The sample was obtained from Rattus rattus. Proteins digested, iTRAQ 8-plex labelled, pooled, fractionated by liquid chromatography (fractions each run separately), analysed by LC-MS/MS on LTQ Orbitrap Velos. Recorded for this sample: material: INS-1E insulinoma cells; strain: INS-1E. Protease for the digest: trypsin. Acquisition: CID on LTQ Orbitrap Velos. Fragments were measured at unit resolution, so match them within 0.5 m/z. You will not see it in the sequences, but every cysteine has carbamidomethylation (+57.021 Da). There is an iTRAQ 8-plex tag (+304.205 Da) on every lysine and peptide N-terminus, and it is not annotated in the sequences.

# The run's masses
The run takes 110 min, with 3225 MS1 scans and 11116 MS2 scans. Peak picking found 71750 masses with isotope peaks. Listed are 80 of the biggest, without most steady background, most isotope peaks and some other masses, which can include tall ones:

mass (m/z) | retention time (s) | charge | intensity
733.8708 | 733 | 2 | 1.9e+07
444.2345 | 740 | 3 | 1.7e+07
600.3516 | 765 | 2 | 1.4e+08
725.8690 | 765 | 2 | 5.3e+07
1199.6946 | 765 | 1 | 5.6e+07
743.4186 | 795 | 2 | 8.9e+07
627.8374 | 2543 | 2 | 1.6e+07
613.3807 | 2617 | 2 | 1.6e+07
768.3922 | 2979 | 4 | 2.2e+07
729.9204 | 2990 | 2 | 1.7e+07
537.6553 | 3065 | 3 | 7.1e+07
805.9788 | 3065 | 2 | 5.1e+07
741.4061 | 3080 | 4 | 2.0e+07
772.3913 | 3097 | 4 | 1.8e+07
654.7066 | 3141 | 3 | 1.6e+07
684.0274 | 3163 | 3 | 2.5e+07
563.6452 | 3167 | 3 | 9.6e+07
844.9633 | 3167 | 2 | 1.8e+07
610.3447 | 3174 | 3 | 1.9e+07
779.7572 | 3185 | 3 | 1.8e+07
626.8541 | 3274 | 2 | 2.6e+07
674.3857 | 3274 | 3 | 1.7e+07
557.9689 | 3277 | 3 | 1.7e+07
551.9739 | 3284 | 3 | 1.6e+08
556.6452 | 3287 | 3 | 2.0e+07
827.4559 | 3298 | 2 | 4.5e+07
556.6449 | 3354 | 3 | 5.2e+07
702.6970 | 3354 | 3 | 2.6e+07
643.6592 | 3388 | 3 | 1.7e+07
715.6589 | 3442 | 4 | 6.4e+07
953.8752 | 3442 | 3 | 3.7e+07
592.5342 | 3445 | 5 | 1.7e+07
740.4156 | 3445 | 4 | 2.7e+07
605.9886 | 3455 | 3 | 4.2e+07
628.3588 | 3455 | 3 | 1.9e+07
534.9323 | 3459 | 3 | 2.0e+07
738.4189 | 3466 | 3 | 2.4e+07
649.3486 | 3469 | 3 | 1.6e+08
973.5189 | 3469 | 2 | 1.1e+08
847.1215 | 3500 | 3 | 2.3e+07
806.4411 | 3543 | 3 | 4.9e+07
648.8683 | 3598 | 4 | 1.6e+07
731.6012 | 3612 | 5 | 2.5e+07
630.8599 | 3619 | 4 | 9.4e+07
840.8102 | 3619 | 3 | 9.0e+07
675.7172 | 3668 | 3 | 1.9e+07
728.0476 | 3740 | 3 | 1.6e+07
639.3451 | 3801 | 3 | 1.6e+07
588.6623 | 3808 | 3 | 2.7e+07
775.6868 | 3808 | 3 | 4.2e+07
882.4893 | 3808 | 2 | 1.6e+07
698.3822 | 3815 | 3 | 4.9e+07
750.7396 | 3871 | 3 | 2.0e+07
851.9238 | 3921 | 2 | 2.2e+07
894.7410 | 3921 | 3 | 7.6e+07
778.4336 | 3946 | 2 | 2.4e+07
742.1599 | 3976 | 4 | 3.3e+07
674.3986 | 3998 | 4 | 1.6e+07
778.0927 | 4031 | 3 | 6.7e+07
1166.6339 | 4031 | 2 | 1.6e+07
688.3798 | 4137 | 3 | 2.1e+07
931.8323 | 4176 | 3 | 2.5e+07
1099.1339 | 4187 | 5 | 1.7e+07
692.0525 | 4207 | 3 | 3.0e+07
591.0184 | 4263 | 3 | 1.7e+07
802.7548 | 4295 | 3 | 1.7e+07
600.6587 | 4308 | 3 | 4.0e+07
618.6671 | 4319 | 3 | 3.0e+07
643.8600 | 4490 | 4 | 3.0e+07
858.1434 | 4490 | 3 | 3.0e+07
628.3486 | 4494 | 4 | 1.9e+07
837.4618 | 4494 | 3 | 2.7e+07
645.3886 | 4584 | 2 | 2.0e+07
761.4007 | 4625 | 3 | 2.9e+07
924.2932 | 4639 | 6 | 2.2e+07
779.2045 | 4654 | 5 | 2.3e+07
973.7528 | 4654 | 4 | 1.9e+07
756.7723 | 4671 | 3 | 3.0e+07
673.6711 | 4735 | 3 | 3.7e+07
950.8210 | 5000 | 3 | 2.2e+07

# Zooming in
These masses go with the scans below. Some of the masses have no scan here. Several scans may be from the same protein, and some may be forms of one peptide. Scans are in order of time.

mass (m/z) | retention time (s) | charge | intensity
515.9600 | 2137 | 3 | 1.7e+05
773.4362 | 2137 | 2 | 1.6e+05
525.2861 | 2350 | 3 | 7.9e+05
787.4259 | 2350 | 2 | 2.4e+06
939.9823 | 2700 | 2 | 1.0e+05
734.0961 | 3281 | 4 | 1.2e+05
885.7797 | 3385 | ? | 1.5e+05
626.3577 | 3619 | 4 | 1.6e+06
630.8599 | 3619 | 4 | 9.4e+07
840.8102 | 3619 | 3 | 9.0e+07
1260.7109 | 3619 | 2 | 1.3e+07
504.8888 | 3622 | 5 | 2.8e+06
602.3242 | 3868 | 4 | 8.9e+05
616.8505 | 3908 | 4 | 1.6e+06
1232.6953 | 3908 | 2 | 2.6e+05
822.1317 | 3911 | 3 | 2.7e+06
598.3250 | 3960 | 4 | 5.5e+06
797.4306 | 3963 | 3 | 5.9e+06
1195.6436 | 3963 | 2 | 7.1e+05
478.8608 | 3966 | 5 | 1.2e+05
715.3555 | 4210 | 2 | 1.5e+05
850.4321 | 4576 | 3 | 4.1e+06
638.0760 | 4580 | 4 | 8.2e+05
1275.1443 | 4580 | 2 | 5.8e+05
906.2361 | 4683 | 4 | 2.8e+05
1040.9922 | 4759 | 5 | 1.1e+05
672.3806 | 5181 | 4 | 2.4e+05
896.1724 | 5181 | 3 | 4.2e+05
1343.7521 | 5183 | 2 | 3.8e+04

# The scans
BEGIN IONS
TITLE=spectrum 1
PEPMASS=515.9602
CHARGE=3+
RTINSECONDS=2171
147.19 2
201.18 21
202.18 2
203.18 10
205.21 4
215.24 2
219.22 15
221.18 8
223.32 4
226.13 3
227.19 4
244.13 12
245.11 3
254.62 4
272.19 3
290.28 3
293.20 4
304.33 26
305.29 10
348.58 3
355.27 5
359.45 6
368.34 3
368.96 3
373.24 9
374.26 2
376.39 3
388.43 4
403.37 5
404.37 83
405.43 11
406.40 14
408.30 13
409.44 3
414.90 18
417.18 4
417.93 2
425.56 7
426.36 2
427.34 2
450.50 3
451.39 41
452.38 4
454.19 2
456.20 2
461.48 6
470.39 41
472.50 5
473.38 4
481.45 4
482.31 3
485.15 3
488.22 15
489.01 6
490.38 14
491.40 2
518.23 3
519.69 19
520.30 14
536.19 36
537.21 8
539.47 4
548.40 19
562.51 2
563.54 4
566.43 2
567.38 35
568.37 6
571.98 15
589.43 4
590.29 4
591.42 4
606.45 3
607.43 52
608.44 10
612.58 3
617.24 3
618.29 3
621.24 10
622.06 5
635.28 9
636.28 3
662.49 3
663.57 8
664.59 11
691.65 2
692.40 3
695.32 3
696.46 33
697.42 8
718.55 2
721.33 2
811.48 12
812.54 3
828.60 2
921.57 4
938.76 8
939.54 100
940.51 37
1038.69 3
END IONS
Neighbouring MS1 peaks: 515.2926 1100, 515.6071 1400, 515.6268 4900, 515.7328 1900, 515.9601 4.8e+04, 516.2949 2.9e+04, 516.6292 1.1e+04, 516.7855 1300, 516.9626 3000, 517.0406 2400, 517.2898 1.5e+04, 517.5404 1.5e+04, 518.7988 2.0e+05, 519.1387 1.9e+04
Shortlist: {"VYEDQVGK": 0.99}
Source protein: ER membrane protein complex subunit 1 (Emc1, A0A8I5ZYA8, Rattus norvegicus)
Matched peaks: y1+ at 451.39, y3+ at 607.43, y3++ at 304.33, y4++ at 368.34, y7++ at 571.98, b1+ at 404.37, b2+ at 567.38, b3+ at 696.46, b4+ at 811.48, b4++ at 406.40, b5+ at 939.54, b5++ at 470.39, b6+ at 1038.69, b6++ at 519.69, b7++ at 548.40, y3-H2O+ at 589.43, a1+ at 376.39, y6++ or y2-H2O+ at 490.38, b1+ isotope at 405.43, y1+ isotope at 452.38, b2+ isotope at 568.37, y3+ isotope at 608.44, b3+ isotope at 697.42, b4+ isotope at 812.54, b5+ isotope at 940.51

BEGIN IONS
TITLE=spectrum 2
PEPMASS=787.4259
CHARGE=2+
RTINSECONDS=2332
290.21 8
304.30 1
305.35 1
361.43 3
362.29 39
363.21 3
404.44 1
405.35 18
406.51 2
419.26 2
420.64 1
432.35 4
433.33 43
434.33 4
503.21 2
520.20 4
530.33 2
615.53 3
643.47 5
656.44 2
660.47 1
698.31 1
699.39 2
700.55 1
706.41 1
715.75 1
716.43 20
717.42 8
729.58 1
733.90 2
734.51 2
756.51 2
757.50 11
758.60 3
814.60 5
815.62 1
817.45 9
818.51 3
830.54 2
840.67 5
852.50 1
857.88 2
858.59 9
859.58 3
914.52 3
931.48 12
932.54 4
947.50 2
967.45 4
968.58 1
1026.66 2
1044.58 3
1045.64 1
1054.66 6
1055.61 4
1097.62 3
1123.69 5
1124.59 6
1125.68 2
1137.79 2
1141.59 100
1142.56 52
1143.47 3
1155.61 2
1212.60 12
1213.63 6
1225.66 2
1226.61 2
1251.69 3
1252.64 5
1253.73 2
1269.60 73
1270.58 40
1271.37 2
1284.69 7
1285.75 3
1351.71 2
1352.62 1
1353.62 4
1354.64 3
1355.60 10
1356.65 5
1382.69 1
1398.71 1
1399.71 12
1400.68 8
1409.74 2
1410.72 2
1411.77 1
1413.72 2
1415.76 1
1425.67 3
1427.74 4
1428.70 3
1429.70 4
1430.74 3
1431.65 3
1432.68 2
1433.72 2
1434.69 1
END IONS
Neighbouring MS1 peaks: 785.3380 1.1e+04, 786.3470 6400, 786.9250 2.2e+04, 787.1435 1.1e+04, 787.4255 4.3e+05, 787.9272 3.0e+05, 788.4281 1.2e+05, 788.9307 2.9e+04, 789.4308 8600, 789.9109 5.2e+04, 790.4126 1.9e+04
Shortlist: {"GAPLNTPVTEDR": 0.99}
Source protein: Electron transfer flavoprotein-ubiquinone oxidoreductase, mitochondrial (Etfdh, Q6UPE1, Rattus norvegicus)
Matched peaks: y2+ at 290.21, y3+ at 419.26, y4+ at 520.20, y6+ at 716.43, y7+ at 817.45, y8+ at 931.48, y9+ at 1044.58, y10+ at 1141.59, y11+ at 1212.60, b1+ at 362.29, b2+ at 433.33, b4+ at 643.47, b5+ at 757.50, b6+ at 858.59, b8+ at 1054.66, b10+ at 1284.69, b11+ at 1399.71, y6-NH3+ at 699.39, y8-NH3+ at 914.52, y10-H2O+ at 1123.69, y10-NH3+ at 1124.59, b6-H2O+ at 840.67, a2+ at 405.35, a4+ at 615.53, a6+ at 830.54, b1+ isotope at 363.21, b2+ isotope at 434.33, y6-NH3+ isotope at 700.55, y6+ isotope at 717.42, b5+ isotope at 758.60, y7+ isotope at 818.51, b6+ isotope at 859.58, y8+ isotope at 932.54, y9+ isotope at 1045.64, b8+ isotope at 1055.61, y10-NH3+ isotope at 1125.68, y10+ isotope at 1142.56, y11+ isotope at 1213.63, b10+ isotope at 1285.75, b11+ isotope at 1400.68

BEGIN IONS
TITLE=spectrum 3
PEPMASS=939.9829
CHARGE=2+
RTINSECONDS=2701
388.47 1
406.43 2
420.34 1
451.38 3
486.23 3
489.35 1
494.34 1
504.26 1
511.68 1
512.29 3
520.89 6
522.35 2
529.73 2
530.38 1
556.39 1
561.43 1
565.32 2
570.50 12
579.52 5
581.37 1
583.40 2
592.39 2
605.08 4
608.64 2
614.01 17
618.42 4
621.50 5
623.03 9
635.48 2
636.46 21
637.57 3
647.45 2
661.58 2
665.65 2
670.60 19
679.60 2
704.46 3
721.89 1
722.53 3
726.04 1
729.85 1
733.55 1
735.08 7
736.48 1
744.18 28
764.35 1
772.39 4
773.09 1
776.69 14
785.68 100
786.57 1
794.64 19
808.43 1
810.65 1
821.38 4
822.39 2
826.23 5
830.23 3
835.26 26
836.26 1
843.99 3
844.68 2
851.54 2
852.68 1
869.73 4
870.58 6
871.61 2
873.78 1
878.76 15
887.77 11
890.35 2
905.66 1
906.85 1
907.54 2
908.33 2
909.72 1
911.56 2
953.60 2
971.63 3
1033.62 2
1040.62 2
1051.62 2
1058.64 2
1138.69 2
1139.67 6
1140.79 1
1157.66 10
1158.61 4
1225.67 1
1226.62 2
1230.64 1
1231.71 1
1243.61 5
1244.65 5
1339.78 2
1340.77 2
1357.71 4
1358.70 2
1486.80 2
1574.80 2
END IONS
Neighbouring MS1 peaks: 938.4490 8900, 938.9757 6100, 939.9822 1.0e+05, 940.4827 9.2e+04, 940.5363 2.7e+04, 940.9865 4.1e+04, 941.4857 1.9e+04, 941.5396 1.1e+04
Shortlist: {"TTEPHTSVSIETVSS": 0.99}
Source protein: GA binding protein transcription factor subunit beta 2 (Gabpb2, D3ZSD3, Rattus norvegicus)
Matched peaks: y5+ at 522.35, y7+ at 722.53, y8+ at 821.38, y12+ at 1243.61, b3+ at 636.46, b5+ at 870.58, b6+ at 971.63, b7+ at 1058.64, b8+ at 1157.66, b9+ at 1244.65, b9++ at 623.03, b10+ at 1357.71, b11++ at 744.18, b12++ at 794.64, b13++ at 843.99, b14++ at 887.77, y7-H2O+ at 704.46, b3-H2O+ at 618.42, b6-H2O+ at 953.60, b7-H2O+ at 1040.62, b8-H2O+ at 1139.67, b8-H2O++ at 570.50, b10-H2O+ at 1339.78, b10-H2O++ at 670.60, b12-H2O++ at 785.68, b13-H2O++ at 835.26, b14-H2O++ at 878.76, b3+ isotope at 637.57, y8+ isotope at 822.39, b5+ isotope at 871.61, b8-H2O+ isotope at 1140.79, b8+ isotope at 1158.61, b10-H2O+ isotope at 1340.77, b10+ isotope at 1358.70

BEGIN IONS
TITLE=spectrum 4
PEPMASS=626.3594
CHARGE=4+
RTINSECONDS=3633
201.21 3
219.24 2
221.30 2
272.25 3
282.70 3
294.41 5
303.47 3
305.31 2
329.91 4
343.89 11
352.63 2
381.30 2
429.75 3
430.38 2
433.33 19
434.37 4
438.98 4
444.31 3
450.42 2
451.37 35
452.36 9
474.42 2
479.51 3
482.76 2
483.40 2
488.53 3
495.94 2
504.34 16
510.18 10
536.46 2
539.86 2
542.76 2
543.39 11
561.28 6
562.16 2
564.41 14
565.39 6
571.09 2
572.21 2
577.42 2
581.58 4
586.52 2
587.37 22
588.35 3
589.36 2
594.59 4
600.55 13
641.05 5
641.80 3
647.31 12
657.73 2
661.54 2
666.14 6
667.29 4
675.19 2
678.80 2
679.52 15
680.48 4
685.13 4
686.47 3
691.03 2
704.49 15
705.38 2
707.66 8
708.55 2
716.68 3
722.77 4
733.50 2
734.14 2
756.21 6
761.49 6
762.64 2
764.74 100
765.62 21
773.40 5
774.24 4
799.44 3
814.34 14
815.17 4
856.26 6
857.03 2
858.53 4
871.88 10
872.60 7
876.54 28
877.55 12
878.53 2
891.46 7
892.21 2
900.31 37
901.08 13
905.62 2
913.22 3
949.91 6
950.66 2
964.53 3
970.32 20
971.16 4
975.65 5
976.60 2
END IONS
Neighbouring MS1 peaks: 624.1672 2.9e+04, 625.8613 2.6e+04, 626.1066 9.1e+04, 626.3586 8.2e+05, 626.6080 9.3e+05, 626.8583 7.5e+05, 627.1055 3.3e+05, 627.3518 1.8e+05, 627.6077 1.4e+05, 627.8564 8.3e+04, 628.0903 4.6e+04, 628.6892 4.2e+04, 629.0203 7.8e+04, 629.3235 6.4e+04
Shortlist: {"QATVGDVNT(-h2o)DRPGLLDLK": 0.55, "QATVGDVNTD(-h2o)RPGLLDLK": 0.15, "QATVGD(-h2o)VNTDRPGLLDLK": 0.15, "anything else": 0.15}
Source protein: Acyl-CoA-binding protein (Dbi, P11030, Rattus norvegicus)
Matched peaks, taking the likeliest candidate: y1+ at 451.37, y2+ at 564.41, y3+ at 679.52, y5+ at 905.62, y11++ at 764.74, y11+++ at 510.18, y12++ at 814.34, y12+++ at 543.39, y13++ at 871.88, y14++ at 900.31, y14+++ at 600.55, b1+ at 433.33, b2+ at 504.34, b4+ at 704.49, b5+ at 761.49, b6+ at 876.54, b7+ at 975.65, b13++ at 799.44, b16++ at 970.32, b4-H2O+ at 686.47, b6-H2O+ at 858.53, y1+ isotope at 452.36, y2+ isotope at 565.39, y3+ isotope at 680.48, b4+ isotope at 705.38, b5+ isotope at 762.64, b6+ isotope at 877.55, b7+ isotope at 976.60

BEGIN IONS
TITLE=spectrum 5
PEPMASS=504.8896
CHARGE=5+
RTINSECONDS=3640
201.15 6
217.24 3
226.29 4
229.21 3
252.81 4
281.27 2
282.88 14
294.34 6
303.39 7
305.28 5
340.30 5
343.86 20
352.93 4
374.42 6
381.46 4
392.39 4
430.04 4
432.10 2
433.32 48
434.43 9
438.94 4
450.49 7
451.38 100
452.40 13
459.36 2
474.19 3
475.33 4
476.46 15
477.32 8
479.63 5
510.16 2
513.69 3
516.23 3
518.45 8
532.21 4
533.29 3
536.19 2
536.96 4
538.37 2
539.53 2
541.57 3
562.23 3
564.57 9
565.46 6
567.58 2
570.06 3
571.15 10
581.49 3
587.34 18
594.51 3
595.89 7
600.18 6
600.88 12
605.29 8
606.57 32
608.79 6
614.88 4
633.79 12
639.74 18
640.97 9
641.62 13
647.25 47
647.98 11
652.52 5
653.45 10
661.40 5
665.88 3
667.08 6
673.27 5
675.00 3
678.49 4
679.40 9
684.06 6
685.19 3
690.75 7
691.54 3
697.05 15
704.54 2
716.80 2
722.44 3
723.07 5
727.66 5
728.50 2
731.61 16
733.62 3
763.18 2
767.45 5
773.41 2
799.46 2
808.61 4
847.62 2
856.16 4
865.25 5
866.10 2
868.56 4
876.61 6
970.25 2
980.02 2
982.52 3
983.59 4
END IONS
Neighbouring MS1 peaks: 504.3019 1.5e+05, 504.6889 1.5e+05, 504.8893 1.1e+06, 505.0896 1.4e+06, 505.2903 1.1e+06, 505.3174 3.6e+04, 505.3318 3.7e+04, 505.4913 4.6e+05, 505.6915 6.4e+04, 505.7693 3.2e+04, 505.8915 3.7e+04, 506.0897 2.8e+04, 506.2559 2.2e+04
Shortlist: {"QATVGDVNTDRPGLLDLK": 0.99}
Source protein: Acyl-CoA-binding protein (Dbi, P11030, Rattus norvegicus)
Matched peaks: y1+ at 451.38, y2+ at 564.57, y2++ at 282.88, y3+ at 679.40, y14+++ at 606.57, y15+++ at 639.74, y17+++ at 697.05, b1+ at 433.32, b4+ at 704.54, b6+ at 876.61, b10++ at 653.45, b11++ at 731.61, a2+ at 476.46, b1+ isotope at 434.43, y1+ isotope at 452.40

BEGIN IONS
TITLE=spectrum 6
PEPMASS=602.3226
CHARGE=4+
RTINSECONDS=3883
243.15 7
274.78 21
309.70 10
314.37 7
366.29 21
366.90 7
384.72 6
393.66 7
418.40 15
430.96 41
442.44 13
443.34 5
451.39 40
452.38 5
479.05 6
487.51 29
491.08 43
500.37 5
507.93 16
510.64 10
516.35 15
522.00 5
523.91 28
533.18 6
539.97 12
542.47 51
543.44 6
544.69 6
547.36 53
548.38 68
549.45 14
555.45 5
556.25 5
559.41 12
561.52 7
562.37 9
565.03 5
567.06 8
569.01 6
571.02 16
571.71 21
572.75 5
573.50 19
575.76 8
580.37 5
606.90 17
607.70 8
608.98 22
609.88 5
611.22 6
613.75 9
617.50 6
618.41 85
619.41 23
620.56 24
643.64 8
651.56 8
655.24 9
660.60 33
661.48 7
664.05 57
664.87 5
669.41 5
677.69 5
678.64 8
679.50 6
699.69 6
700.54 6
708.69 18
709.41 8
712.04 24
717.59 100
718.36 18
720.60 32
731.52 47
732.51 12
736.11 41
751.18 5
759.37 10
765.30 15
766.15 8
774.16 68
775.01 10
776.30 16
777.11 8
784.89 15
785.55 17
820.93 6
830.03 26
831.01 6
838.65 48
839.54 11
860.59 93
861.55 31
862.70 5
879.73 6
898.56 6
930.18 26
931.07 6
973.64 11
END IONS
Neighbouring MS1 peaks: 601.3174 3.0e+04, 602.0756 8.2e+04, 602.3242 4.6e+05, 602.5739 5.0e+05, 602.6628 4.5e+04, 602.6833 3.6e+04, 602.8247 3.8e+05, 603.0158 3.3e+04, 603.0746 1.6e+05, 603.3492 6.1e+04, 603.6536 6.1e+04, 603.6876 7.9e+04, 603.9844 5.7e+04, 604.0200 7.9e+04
Shortlist: {"LEALELNECIDH(ox)TPK": 0.60, "anything else": 0.40}
Source protein: Glutathione S-transferase omega-1 (Gsto1, Q9Z339, Rattus norvegicus), if the peptide is right
Matched peaks: y1+ at 451.39, y2+ at 548.38, y8++ at 660.60, y9++ at 717.59, y10++ at 774.16, y11++ at 838.65, y14+++ at 664.05, b1+ at 418.40, b2+ at 547.36, b3+ at 618.41, b4+ at 731.52, b5+ at 860.59, b6+ at 973.64, b8++ at 608.98, b13++ at 930.18, y1+ isotope at 452.38, y2+ isotope at 549.45, b3+ isotope at 619.41, b4+ isotope at 732.51, b5+ isotope at 861.55

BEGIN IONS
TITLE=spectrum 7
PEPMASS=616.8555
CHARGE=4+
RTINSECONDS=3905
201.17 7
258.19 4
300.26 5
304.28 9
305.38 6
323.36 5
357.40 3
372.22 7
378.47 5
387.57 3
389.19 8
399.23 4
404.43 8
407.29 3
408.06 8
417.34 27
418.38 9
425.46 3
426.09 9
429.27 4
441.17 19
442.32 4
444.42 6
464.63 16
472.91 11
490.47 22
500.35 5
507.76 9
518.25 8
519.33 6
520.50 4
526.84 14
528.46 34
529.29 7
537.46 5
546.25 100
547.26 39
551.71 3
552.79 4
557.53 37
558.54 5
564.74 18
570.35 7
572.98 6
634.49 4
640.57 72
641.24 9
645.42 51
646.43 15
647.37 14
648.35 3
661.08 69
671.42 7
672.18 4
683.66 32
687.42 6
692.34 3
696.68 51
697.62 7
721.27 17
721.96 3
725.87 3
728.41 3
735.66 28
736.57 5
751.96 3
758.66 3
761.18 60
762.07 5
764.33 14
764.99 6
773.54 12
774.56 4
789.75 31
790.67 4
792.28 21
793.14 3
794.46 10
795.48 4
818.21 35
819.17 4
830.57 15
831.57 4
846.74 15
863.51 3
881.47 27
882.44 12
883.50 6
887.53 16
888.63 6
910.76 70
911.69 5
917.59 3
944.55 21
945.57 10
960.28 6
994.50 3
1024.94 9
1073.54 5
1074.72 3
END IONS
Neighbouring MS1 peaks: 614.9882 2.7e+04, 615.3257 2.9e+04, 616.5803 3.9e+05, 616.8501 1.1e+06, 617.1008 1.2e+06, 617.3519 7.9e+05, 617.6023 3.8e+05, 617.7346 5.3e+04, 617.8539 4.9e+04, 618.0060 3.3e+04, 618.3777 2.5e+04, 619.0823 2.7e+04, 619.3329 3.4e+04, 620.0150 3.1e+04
Shortlist: {"LKELEVAEGGGQVELER": 0.90}
Source protein: Hsp90 co-chaperone Cdc37 (Cdc37, Q63692, Rattus norvegicus)
Matched peaks: y2+ at 304.28, y3+ at 417.34, y4+ at 546.25, y5+ at 645.42, y6+ at 773.54, y7+ at 830.57, y8+ at 887.53, y8++ at 444.42, y9+ at 944.55, y9++ at 472.91, y10+ at 1073.54, y10++ at 537.46, y11++ at 572.98, b2++ at 426.09, b3++ at 490.47, b6++ at 661.08, b7++ at 696.68, b8++ at 761.18, b9++ at 789.75, b10++ at 818.21, b11++ at 846.74, b12++ at 910.76, b14++ at 1024.94, y4+ isotope at 547.26, y5+ isotope at 646.43, y6+ isotope at 774.56, y7+ isotope at 831.57, y8+ isotope at 888.63, y9+ isotope at 945.57

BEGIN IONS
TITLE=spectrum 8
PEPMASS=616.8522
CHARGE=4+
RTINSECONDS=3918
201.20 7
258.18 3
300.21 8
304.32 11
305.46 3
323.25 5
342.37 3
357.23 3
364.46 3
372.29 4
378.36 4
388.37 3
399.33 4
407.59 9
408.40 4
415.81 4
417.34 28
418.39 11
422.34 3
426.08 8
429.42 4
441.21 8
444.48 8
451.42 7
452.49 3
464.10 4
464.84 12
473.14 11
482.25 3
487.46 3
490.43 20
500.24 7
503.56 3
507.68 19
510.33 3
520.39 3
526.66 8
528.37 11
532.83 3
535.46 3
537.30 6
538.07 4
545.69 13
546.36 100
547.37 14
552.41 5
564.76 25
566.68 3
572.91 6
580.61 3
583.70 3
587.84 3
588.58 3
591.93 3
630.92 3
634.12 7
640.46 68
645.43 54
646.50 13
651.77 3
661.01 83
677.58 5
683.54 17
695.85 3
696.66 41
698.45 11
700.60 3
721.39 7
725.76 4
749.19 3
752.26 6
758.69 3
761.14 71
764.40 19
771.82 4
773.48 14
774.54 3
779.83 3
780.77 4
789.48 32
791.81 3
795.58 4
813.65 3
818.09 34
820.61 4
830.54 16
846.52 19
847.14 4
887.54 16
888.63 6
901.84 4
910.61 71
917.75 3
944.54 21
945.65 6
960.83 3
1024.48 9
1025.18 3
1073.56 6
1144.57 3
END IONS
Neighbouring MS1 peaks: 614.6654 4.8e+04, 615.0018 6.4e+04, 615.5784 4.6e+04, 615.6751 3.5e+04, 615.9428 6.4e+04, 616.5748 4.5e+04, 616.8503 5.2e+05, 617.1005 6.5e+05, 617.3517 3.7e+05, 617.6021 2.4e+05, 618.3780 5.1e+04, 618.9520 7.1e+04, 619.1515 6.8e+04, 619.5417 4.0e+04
The same precursor as scan 7 and at about the same time. The peaks in common include that scan's y6+, y7+, y8+, y9+, y9++, y10+, y10++ and y11++.
Shortlist: {"LKELEVAEGGGQVELER": 0.99}
Source protein: Hsp90 co-chaperone Cdc37 (Cdc37, Q63692, Rattus norvegicus)
Matched peaks: y2+ at 304.32, y3+ at 417.34, y4+ at 546.36, y5+ at 645.43, y6+ at 773.48, y7+ at 830.54, y8+ at 887.54, y9+ at 944.54, y9++ at 473.14, y10+ at 1073.56, y10++ at 537.30, y11+ at 1144.57, y11++ at 572.91, b3++ at 490.43, b6++ at 661.01, b7++ at 696.66, b8++ at 761.14, b9++ at 789.48, b10++ at 818.09, b11++ at 846.52, b12++ at 910.61, y3-H2O+ at 399.33, y4-H2O+ or y10-H2O++ at 528.37, y16++ or b14++ at 1024.48, y4+ isotope at 547.37, y5+ isotope at 646.50, y6+ isotope at 774.54, y8+ isotope at 888.63, y9+ isotope at 945.65

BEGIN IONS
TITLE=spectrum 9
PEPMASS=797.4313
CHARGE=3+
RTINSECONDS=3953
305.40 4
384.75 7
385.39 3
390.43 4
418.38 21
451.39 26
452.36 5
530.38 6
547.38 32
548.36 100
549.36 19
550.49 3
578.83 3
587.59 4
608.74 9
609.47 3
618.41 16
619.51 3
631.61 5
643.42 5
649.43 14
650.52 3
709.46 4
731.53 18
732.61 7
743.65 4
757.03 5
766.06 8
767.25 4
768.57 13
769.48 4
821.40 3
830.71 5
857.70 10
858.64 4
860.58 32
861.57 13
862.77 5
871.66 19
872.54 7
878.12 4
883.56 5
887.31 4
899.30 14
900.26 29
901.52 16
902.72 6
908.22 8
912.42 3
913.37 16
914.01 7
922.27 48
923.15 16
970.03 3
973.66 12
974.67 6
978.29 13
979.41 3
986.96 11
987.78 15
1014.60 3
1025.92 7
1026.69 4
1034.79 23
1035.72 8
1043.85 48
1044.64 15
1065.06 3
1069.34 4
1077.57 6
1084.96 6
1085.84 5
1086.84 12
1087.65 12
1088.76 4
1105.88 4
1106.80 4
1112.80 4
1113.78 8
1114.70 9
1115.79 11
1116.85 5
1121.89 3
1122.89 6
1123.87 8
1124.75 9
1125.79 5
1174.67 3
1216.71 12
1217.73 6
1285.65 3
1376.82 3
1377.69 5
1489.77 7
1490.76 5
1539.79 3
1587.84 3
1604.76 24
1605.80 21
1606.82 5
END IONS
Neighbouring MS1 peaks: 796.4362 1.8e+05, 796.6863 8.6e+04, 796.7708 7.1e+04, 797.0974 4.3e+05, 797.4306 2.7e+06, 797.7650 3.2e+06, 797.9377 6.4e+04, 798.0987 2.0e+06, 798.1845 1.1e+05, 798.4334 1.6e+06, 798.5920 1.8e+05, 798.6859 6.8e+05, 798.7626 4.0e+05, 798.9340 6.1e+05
Shortlist: {"LEALELNECIDHTPK": 0.99}
Source protein: Glutathione S-transferase omega-1 (Gsto1, Q9Z339, Rattus norvegicus)
Matched peaks: y1+ at 451.39, y2+ at 548.36, y3+ at 649.43, y5+ at 901.52, y6+ at 1014.60, y7+ at 1174.67, y9++ at 709.46, y10++ at 766.06, y14++ at 986.96, b1+ at 418.38, b2+ at 547.38, b3+ at 618.41, b4+ at 731.53, b5+ at 860.58, b6+ at 973.66, b7+ at 1087.65, b8+ at 1216.71, b8++ at 608.74, b9+ at 1376.82, b10+ at 1489.77, b11+ at 1604.76, b12++ at 871.66, y4-H2O+ at 768.57, y5-H2O+ at 883.56, y8-H2O+ at 1285.65, b11-NH3+ at 1587.84, b13++ or y13++ at 922.27, y1+ isotope at 452.36, y2+ isotope at 549.36, b3+ isotope at 619.51, y3+ isotope at 650.52, b4+ isotope at 732.61, b5+ isotope at 861.57, y5+ isotope at 902.72, b6+ isotope at 974.67, b7+ isotope at 1088.76, b8+ isotope at 1217.73, b10+ isotope at 1490.76, b11+ isotope at 1605.80

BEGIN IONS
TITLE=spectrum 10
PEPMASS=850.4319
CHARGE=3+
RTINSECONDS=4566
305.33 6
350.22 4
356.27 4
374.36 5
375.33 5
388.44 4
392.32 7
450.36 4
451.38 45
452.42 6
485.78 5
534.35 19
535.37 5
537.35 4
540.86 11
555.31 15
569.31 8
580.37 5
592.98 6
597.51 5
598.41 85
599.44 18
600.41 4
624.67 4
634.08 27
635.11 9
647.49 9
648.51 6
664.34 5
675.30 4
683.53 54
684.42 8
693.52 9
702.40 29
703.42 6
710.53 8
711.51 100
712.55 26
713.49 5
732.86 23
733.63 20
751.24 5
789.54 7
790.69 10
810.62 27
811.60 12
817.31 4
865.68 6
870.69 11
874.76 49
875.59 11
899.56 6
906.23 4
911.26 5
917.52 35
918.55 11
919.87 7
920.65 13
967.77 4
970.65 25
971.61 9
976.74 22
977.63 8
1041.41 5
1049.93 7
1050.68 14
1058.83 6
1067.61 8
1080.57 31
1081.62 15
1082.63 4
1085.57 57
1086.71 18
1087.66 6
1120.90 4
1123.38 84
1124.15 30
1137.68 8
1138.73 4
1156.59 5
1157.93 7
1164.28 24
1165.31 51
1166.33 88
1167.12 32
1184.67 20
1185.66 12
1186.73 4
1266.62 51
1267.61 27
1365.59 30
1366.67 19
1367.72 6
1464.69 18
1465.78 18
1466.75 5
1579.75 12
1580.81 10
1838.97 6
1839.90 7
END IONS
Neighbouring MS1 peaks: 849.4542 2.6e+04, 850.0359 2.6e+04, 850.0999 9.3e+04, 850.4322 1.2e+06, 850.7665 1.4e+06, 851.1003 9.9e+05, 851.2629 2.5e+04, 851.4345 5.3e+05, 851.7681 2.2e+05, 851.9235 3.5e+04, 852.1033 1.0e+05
Shortlist: {"SYFSQYGEVVDCVIM(ox)K": 0.99}
Source protein: DAZ associated protein 1 (Dazap1, A0A8I6ANV1, Rattus norvegicus)
Matched peaks: y1+ at 451.38, y2+ at 598.41, y3+ at 711.51, y3++ at 356.27, y4+ at 810.62, y5+ at 970.65, y5++ at 485.78, y6+ at 1085.57, y7+ at 1184.67, y7++ at 592.98, b1+ at 392.32, b2+ at 555.31, b3+ at 702.40, b4+ at 789.54, b5+ at 917.52, b6+ at 1080.57, b6++ at 540.86, b7+ at 1137.68, b8+ at 1266.62, b9+ at 1365.59, b9++ at 683.53, b10+ at 1464.69, b10++ at 732.86, b11+ at 1579.75, b11++ at 790.69, b12++ at 870.69, b13+ at 1838.97, b14++ at 976.74, y2-H2O+ at 580.37, y3-H2O+ at 693.52, y6-H2O+ at 1067.61, b2-H2O+ at 537.35, b5-H2O+ at 899.56, b8++ or y8-NH3++ at 634.08, y1+ isotope at 452.42, y2+ isotope at 599.44, b3+ isotope at 703.42, y3+ isotope at 712.55, y4+ isotope at 811.60, b5+ isotope at 918.55, y5+ isotope at 971.61, b6+ isotope at 1081.62, y6+ isotope at 1086.71, b7+ isotope at 1138.73, y7+ isotope at 1185.66, b8+ isotope at 1267.61, b9+ isotope at 1366.67, b10+ isotope at 1465.78, b11+ isotope at 1580.81, b13+ isotope at 1839.90

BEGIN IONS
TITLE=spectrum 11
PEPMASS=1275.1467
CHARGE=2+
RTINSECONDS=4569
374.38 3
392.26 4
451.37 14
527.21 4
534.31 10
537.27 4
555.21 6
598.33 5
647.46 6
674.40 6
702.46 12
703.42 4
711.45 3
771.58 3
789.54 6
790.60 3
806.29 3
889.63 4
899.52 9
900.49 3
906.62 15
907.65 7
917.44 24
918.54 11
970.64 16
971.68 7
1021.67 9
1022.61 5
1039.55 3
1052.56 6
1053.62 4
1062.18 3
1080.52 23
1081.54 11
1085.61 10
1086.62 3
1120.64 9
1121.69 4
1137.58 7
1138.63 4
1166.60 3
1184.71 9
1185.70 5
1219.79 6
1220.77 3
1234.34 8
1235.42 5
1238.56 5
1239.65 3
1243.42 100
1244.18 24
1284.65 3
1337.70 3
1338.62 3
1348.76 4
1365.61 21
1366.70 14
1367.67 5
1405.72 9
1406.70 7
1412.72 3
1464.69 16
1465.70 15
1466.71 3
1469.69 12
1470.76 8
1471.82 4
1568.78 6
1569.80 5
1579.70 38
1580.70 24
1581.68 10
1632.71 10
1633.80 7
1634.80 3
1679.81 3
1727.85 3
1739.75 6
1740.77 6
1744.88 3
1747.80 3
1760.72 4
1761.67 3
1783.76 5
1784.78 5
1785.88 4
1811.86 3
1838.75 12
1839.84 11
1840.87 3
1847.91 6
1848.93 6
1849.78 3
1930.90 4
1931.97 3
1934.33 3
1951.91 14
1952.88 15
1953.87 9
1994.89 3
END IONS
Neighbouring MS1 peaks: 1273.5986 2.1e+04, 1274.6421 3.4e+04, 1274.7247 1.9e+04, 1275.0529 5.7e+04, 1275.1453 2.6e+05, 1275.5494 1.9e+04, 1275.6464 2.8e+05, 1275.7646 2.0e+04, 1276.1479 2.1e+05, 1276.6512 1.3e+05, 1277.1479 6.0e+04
Same neutral mass as scan 10, in a different charge state and at about the same time. Shared peaks include scan 10's b11+, b13+, y1+, y2+, y3+, y5+, y6+ and y7+.
Shortlist: {"SYFSQYGEVVDCVIM(ox)K": 0.99}
Source protein: DAZ associated protein 1 (Dazap1, A0A8I6ANV1, Rattus norvegicus)
Matched peaks: y1+ at 451.37, y2+ at 598.33, y3+ at 711.45, y5+ at 970.64, y6+ at 1085.61, y7+ at 1184.71, y9+ at 1412.72, y10+ at 1469.69, y11+ at 1632.71, y13+ at 1847.91, y14+ at 1994.89, b1+ at 392.26, b2+ at 555.21, b3+ at 702.46, b5+ at 917.44, b6+ at 1080.52, b7+ at 1137.58, b9+ at 1365.61, b10+ at 1464.69, b11+ at 1579.70, b12+ at 1739.75, b13+ at 1838.75, b14+ at 1951.91, y7-H2O+ at 1166.60, b2-H2O+ at 537.27, b5-H2O+ at 899.52, b7-NH3+ at 1120.64, a2+ at 527.21, a3+ at 674.40, a6+ at 1052.56, a8+ at 1238.56, a9+ at 1337.70, b3+ isotope at 703.42, b5+ isotope at 918.54, y5+ isotope at 971.68, b6+ isotope at 1081.54, y6+ isotope at 1086.62, b7-NH3+ isotope at 1121.69, b7+ isotope at 1138.63, y7+ isotope at 1185.70, b9+ isotope at 1366.70, b10+ isotope at 1465.70, y10+ isotope at 1470.76, b11+ isotope at 1580.70, y11+ isotope at 1633.80, b12+ isotope at 1740.77, b13+ isotope at 1839.84, y13+ isotope at 1848.93, b14+ isotope at 1952.88

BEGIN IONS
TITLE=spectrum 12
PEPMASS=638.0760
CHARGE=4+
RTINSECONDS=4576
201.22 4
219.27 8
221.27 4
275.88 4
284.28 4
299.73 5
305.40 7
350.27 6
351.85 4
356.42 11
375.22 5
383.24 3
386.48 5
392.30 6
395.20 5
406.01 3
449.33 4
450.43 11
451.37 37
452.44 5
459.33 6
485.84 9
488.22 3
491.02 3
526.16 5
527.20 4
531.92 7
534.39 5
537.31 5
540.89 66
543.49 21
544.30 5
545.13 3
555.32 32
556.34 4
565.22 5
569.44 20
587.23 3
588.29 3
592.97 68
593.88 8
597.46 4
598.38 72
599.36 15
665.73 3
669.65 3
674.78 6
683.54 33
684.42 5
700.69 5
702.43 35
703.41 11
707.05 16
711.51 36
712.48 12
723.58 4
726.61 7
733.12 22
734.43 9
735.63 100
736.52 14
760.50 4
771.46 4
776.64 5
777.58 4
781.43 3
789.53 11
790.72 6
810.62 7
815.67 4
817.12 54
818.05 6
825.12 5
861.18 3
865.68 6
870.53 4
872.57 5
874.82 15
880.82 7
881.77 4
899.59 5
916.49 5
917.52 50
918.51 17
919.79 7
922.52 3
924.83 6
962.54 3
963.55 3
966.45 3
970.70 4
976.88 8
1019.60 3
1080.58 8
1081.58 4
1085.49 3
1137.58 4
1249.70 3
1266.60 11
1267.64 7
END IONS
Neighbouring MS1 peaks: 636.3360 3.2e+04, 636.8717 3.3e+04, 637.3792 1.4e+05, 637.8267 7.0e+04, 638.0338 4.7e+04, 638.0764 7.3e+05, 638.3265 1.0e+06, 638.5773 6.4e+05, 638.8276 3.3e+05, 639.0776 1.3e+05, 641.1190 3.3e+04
Same neutral mass as scan 10, at another charge and at about the same time. Recurring here: that scan's b10++, y1+, y2+, y3+, y3++, y4+, y5++ and y7++.
Shortlist: {"SYFSQYGEVVDCVIM(ox)K": 0.99}
Source protein: DAZ associated protein 1 (Dazap1, A0A8I6ANV1, Rattus norvegicus)
Matched peaks: y1+ at 451.37, y2+ at 598.38, y3+ at 711.51, y3++ at 356.42, y4+ at 810.62, y5++ at 485.84, y6++ at 543.49, y7++ at 592.97, y9++ at 707.05, y10++ at 735.63, y11++ at 817.12, b1+ at 392.30, b2+ at 555.32, b3+ at 702.43, b4+ at 789.53, b5+ at 917.52, b6+ at 1080.58, b6++ at 540.89, b7+ at 1137.58, b7++ at 569.44, b8+ at 1266.60, b9++ at 683.54, b10++ at 733.12, b2-H2O+ at 537.31, b4-H2O+ at 771.46, y1+ isotope at 452.44, b2+ isotope at 556.34, y2+ isotope at 599.36, b3+ isotope at 703.41, y3+ isotope at 712.48, b4+ isotope at 790.72, b5+ isotope at 918.51, b6+ isotope at 1081.58, b8+ isotope at 1267.64

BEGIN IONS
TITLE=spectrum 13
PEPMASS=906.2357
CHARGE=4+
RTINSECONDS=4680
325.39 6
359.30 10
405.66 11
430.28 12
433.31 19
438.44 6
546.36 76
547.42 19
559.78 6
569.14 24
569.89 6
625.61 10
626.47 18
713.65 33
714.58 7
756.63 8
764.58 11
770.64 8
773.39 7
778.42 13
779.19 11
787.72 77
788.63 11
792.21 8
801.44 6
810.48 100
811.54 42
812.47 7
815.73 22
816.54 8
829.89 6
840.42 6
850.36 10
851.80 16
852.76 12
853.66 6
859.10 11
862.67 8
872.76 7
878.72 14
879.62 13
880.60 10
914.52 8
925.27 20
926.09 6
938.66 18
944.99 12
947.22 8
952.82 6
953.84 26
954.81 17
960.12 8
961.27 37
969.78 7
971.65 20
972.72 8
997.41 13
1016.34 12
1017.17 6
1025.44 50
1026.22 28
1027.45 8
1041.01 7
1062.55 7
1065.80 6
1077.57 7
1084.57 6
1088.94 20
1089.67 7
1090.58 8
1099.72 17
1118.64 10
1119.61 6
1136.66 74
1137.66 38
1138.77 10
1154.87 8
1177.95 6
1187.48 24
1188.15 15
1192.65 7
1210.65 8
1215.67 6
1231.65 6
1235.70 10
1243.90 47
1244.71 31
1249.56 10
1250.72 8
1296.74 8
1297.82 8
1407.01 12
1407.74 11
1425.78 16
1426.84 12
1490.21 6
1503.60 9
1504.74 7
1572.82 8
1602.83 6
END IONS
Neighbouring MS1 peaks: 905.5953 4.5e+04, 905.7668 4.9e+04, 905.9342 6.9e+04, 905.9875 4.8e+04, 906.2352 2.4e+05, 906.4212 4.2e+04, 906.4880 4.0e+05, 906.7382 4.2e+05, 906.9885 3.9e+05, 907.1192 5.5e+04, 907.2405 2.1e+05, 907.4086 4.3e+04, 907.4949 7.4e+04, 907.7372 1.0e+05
Shortlist: {"QIPLQSPDLEFGSGFQPQVLPTQPSPVAPSR": 0.99}
Source protein: ER membrane protein complex subunit 1 (Emc1, A0A8I5ZYA8, Rattus norvegicus)
Matched peaks: y3+ at 359.30, y4+ at 430.28, y8+ at 810.48, y9+ at 938.66, y11+ at 1136.66, y11++ at 569.14, y12++ at 625.61, y15++ at 787.72, y16++ at 851.80, y17++ at 925.27, y18++ at 953.84, y19++ at 997.41, b1+ at 433.31, b2+ at 546.36, b4+ at 756.63, b6+ at 971.65, b9+ at 1296.74, b10+ at 1425.78, b11+ at 1572.82, b15++ at 961.27, b19++ at 1187.48, b20++ at 1243.90, b23++ at 1407.01, y11-H2O+ at 1118.64, y12-H2O+ at 1231.65, b10-H2O+ at 1407.74, y6+ or b3-NH3+ at 626.47, b10++ or y7+ at 713.65, b16++ or y20++ at 1025.44, b2+ isotope at 547.42, y8+ isotope at 811.54, b6+ isotope at 972.72, b10+ isotope at 1426.84

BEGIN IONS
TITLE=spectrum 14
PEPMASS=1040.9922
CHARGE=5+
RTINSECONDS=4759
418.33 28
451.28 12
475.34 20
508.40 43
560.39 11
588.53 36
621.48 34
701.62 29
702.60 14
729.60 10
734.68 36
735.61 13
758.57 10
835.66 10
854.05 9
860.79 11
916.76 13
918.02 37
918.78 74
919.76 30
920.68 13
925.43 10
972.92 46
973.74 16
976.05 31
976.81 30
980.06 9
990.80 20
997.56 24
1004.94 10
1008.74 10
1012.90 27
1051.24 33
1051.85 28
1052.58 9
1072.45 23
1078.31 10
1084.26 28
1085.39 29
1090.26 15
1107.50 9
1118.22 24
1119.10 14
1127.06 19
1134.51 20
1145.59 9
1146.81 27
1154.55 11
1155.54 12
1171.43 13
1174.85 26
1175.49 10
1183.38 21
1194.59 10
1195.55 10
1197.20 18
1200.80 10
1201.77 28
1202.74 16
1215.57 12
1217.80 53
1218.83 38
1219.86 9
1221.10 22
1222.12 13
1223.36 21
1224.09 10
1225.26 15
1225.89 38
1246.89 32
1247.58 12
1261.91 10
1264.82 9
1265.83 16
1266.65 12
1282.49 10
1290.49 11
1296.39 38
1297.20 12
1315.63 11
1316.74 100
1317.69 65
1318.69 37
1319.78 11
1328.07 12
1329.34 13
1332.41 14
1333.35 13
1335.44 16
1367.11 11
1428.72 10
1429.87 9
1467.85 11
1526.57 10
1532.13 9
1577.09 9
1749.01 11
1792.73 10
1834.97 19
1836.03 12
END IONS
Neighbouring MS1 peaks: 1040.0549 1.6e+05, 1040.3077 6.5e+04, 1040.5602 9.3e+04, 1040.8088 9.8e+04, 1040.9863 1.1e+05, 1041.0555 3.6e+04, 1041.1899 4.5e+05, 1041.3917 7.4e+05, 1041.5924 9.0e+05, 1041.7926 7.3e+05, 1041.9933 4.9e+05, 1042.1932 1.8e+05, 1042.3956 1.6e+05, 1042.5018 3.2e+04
Shortlist: unassigned

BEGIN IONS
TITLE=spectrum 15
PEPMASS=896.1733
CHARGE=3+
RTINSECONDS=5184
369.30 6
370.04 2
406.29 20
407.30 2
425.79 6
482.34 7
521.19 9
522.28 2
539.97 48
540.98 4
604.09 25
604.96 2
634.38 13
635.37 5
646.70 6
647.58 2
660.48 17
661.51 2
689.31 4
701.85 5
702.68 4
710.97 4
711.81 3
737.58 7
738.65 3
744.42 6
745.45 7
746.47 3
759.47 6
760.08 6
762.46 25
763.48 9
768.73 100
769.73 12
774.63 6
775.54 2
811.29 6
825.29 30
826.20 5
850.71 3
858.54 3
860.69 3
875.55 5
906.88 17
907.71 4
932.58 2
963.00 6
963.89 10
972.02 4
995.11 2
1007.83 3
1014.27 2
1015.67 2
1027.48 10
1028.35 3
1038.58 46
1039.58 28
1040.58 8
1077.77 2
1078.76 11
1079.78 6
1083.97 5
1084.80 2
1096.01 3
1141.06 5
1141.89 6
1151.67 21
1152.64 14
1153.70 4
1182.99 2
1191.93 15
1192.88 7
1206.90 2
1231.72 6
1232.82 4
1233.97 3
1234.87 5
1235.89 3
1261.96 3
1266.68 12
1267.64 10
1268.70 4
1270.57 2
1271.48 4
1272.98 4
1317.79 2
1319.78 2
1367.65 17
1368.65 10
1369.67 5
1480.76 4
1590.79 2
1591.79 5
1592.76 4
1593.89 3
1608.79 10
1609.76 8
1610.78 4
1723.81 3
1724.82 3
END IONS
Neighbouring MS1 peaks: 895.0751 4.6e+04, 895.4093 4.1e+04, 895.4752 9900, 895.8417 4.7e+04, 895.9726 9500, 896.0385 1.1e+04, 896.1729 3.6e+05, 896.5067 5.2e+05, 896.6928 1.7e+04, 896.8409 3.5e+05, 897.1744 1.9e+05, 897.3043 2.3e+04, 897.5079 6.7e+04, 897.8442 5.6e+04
Shortlist: {"KLLDQLTDIYLQLDCAR": 0.99}
Source protein: Ubiquitin conjugation factor E4 (Ube4b, A0A8I6GAW9, Rattus norvegicus)
Matched peaks: y3+ at 406.29, y4+ at 521.19, y5+ at 634.38, y6+ at 762.46, y7+ at 875.55, y8+ at 1038.58, y9+ at 1151.67, y10+ at 1266.68, y11+ at 1367.65, y12+ at 1480.76, y13+ at 1608.79, y14+ at 1723.81, b1+ at 737.58, b1++ at 369.30, b2+ at 850.71, b3+ at 963.89, b4+ at 1078.76, b4++ at 539.97, b5+ at 1206.90, b5++ at 604.09, b6++ at 660.48, b8++ at 768.73, b9++ at 825.29, b10++ at 906.88, b12++ at 1027.48, y6-H2O+ at 744.42, y6-NH3+ at 745.45, y3+ isotope at 407.30, y4+ isotope at 522.28, y5+ isotope at 635.37, b1+ isotope at 738.65, y6-NH3+ isotope at 746.47, y6+ isotope at 763.48, y8+ isotope at 1039.58, b4+ isotope at 1079.78, y9+ isotope at 1152.64, y10+ isotope at 1267.64, y11+ isotope at 1368.65, y13+ isotope at 1609.76, y14+ isotope at 1724.82

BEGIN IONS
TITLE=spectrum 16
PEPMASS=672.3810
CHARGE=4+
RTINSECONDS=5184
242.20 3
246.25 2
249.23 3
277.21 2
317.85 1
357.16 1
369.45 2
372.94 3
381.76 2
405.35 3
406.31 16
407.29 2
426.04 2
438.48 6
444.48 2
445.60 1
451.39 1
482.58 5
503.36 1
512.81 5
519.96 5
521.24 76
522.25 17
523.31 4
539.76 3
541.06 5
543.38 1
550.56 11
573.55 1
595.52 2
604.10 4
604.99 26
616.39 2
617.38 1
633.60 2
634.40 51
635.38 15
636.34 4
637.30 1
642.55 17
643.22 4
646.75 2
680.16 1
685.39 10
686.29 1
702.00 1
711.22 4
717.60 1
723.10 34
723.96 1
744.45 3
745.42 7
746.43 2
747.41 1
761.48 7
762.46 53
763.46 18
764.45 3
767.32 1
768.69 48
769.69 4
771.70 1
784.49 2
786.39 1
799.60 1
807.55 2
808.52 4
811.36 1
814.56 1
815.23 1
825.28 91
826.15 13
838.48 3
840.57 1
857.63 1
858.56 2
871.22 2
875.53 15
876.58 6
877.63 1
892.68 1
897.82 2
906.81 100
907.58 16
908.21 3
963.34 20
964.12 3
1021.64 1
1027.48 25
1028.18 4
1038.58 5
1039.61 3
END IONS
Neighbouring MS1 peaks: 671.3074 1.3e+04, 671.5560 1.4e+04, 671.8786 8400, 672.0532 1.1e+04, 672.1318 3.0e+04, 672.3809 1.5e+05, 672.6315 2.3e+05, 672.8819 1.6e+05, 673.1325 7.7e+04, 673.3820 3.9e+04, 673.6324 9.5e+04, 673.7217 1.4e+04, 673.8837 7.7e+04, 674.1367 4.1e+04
The same neutral mass as scan 15, at another charge and at about the same time. The peaks in common include that scan's b10++, b12++, y3+, y4+, y5+, y6+, y7+ and y8+.
Shortlist: {"KLLDQLTDIYLQLDCAR": 0.99}
Source protein: Ubiquitin conjugation factor E4 (Ube4b, A0A8I6GAW9, Rattus norvegicus)
Matched peaks: y2+ at 246.25, y3+ at 406.31, y4+ at 521.24, y5+ at 634.40, y6+ at 762.46, y7+ at 875.53, y8+ at 1038.58, y8++ at 519.96, b1++ at 369.45, b3++ at 482.58, b5++ at 604.10, b8++ at 768.69, b9++ at 825.28, b10++ at 906.81, b11++ at 963.34, b12++ at 1027.48, y6-H2O+ at 744.45, y6-NH3+ at 745.42, y3+ isotope at 407.29, y4+ isotope at 522.25, y5+ isotope at 635.38, y6-NH3+ isotope at 746.43, y6+ isotope at 763.46, y7+ isotope at 876.58, y8+ isotope at 1039.61

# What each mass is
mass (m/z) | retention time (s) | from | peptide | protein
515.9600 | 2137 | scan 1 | VYEDQVGK | Emc1
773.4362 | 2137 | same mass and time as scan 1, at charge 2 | VYEDQVGK | Emc1
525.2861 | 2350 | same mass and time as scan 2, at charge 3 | GAPLNTPVTEDR | Etfdh
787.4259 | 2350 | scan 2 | GAPLNTPVTEDR | Etfdh
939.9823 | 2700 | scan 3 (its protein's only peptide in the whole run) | TTEPHTSVSIETVSS | Gabpb2 (rests on one peptide)
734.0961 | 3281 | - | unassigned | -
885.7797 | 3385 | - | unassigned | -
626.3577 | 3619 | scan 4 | QATVGDVNT(-h2o)DRPGLLDLK (site uncertain) | Dbi
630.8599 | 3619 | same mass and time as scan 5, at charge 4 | QATVGDVNTDRPGLLDLK | Dbi
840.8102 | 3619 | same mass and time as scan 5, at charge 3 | QATVGDVNTDRPGLLDLK | Dbi
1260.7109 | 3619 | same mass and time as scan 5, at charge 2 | QATVGDVNTDRPGLLDLK | Dbi
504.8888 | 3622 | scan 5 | QATVGDVNTDRPGLLDLK | Dbi
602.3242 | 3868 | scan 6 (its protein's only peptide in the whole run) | LEALELNECIDH(ox)TPK (uncertain) | Gsto1, if the peptide is right (rests on one peptide)
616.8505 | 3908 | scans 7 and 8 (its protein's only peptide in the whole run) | LKELEVAEGGGQVELER | Cdc37 (rests on one peptide)
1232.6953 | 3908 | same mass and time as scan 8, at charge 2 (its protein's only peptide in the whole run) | LKELEVAEGGGQVELER | Cdc37 (rests on one peptide)
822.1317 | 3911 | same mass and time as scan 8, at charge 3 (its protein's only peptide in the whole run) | LKELEVAEGGGQVELER | Cdc37 (rests on one peptide)
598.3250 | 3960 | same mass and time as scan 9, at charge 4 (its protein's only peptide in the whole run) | LEALELNECIDHTPK | Gsto1 (rests on one peptide)
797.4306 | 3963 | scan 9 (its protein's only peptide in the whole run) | LEALELNECIDHTPK | Gsto1 (rests on one peptide)
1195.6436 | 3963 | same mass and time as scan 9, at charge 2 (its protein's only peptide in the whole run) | LEALELNECIDHTPK | Gsto1 (rests on one peptide)
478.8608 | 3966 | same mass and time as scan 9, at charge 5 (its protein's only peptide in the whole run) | LEALELNECIDHTPK | Gsto1 (rests on one peptide)
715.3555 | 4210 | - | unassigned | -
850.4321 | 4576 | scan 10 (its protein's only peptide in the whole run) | SYFSQYGEVVDCVIM(ox)K | Dazap1 (rests on one peptide)
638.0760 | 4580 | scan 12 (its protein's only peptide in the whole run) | SYFSQYGEVVDCVIM(ox)K | Dazap1 (rests on one peptide)
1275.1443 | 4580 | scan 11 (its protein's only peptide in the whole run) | SYFSQYGEVVDCVIM(ox)K | Dazap1 (rests on one peptide)
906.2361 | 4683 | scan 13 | QIPLQSPDLEFGSGFQPQVLPTQPSPVAPSR | Emc1
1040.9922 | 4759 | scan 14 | unassigned | -
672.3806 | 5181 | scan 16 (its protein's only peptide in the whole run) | KLLDQLTDIYLQLDCAR | Ube4b (rests on one peptide)
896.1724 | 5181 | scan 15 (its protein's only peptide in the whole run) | KLLDQLTDIYLQLDCAR | Ube4b (rests on one peptide)
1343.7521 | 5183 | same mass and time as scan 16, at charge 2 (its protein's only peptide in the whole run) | KLLDQLTDIYLQLDCAR | Ube4b (rests on one peptide)

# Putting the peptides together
- Scans 1 and 13: 2 peptides of ER membrane protein complex subunit 1 (Emc1, A0A8I5ZYA8, Rattus norvegicus). These scans cover residues 22-29 and 258-288 of its 996 residues.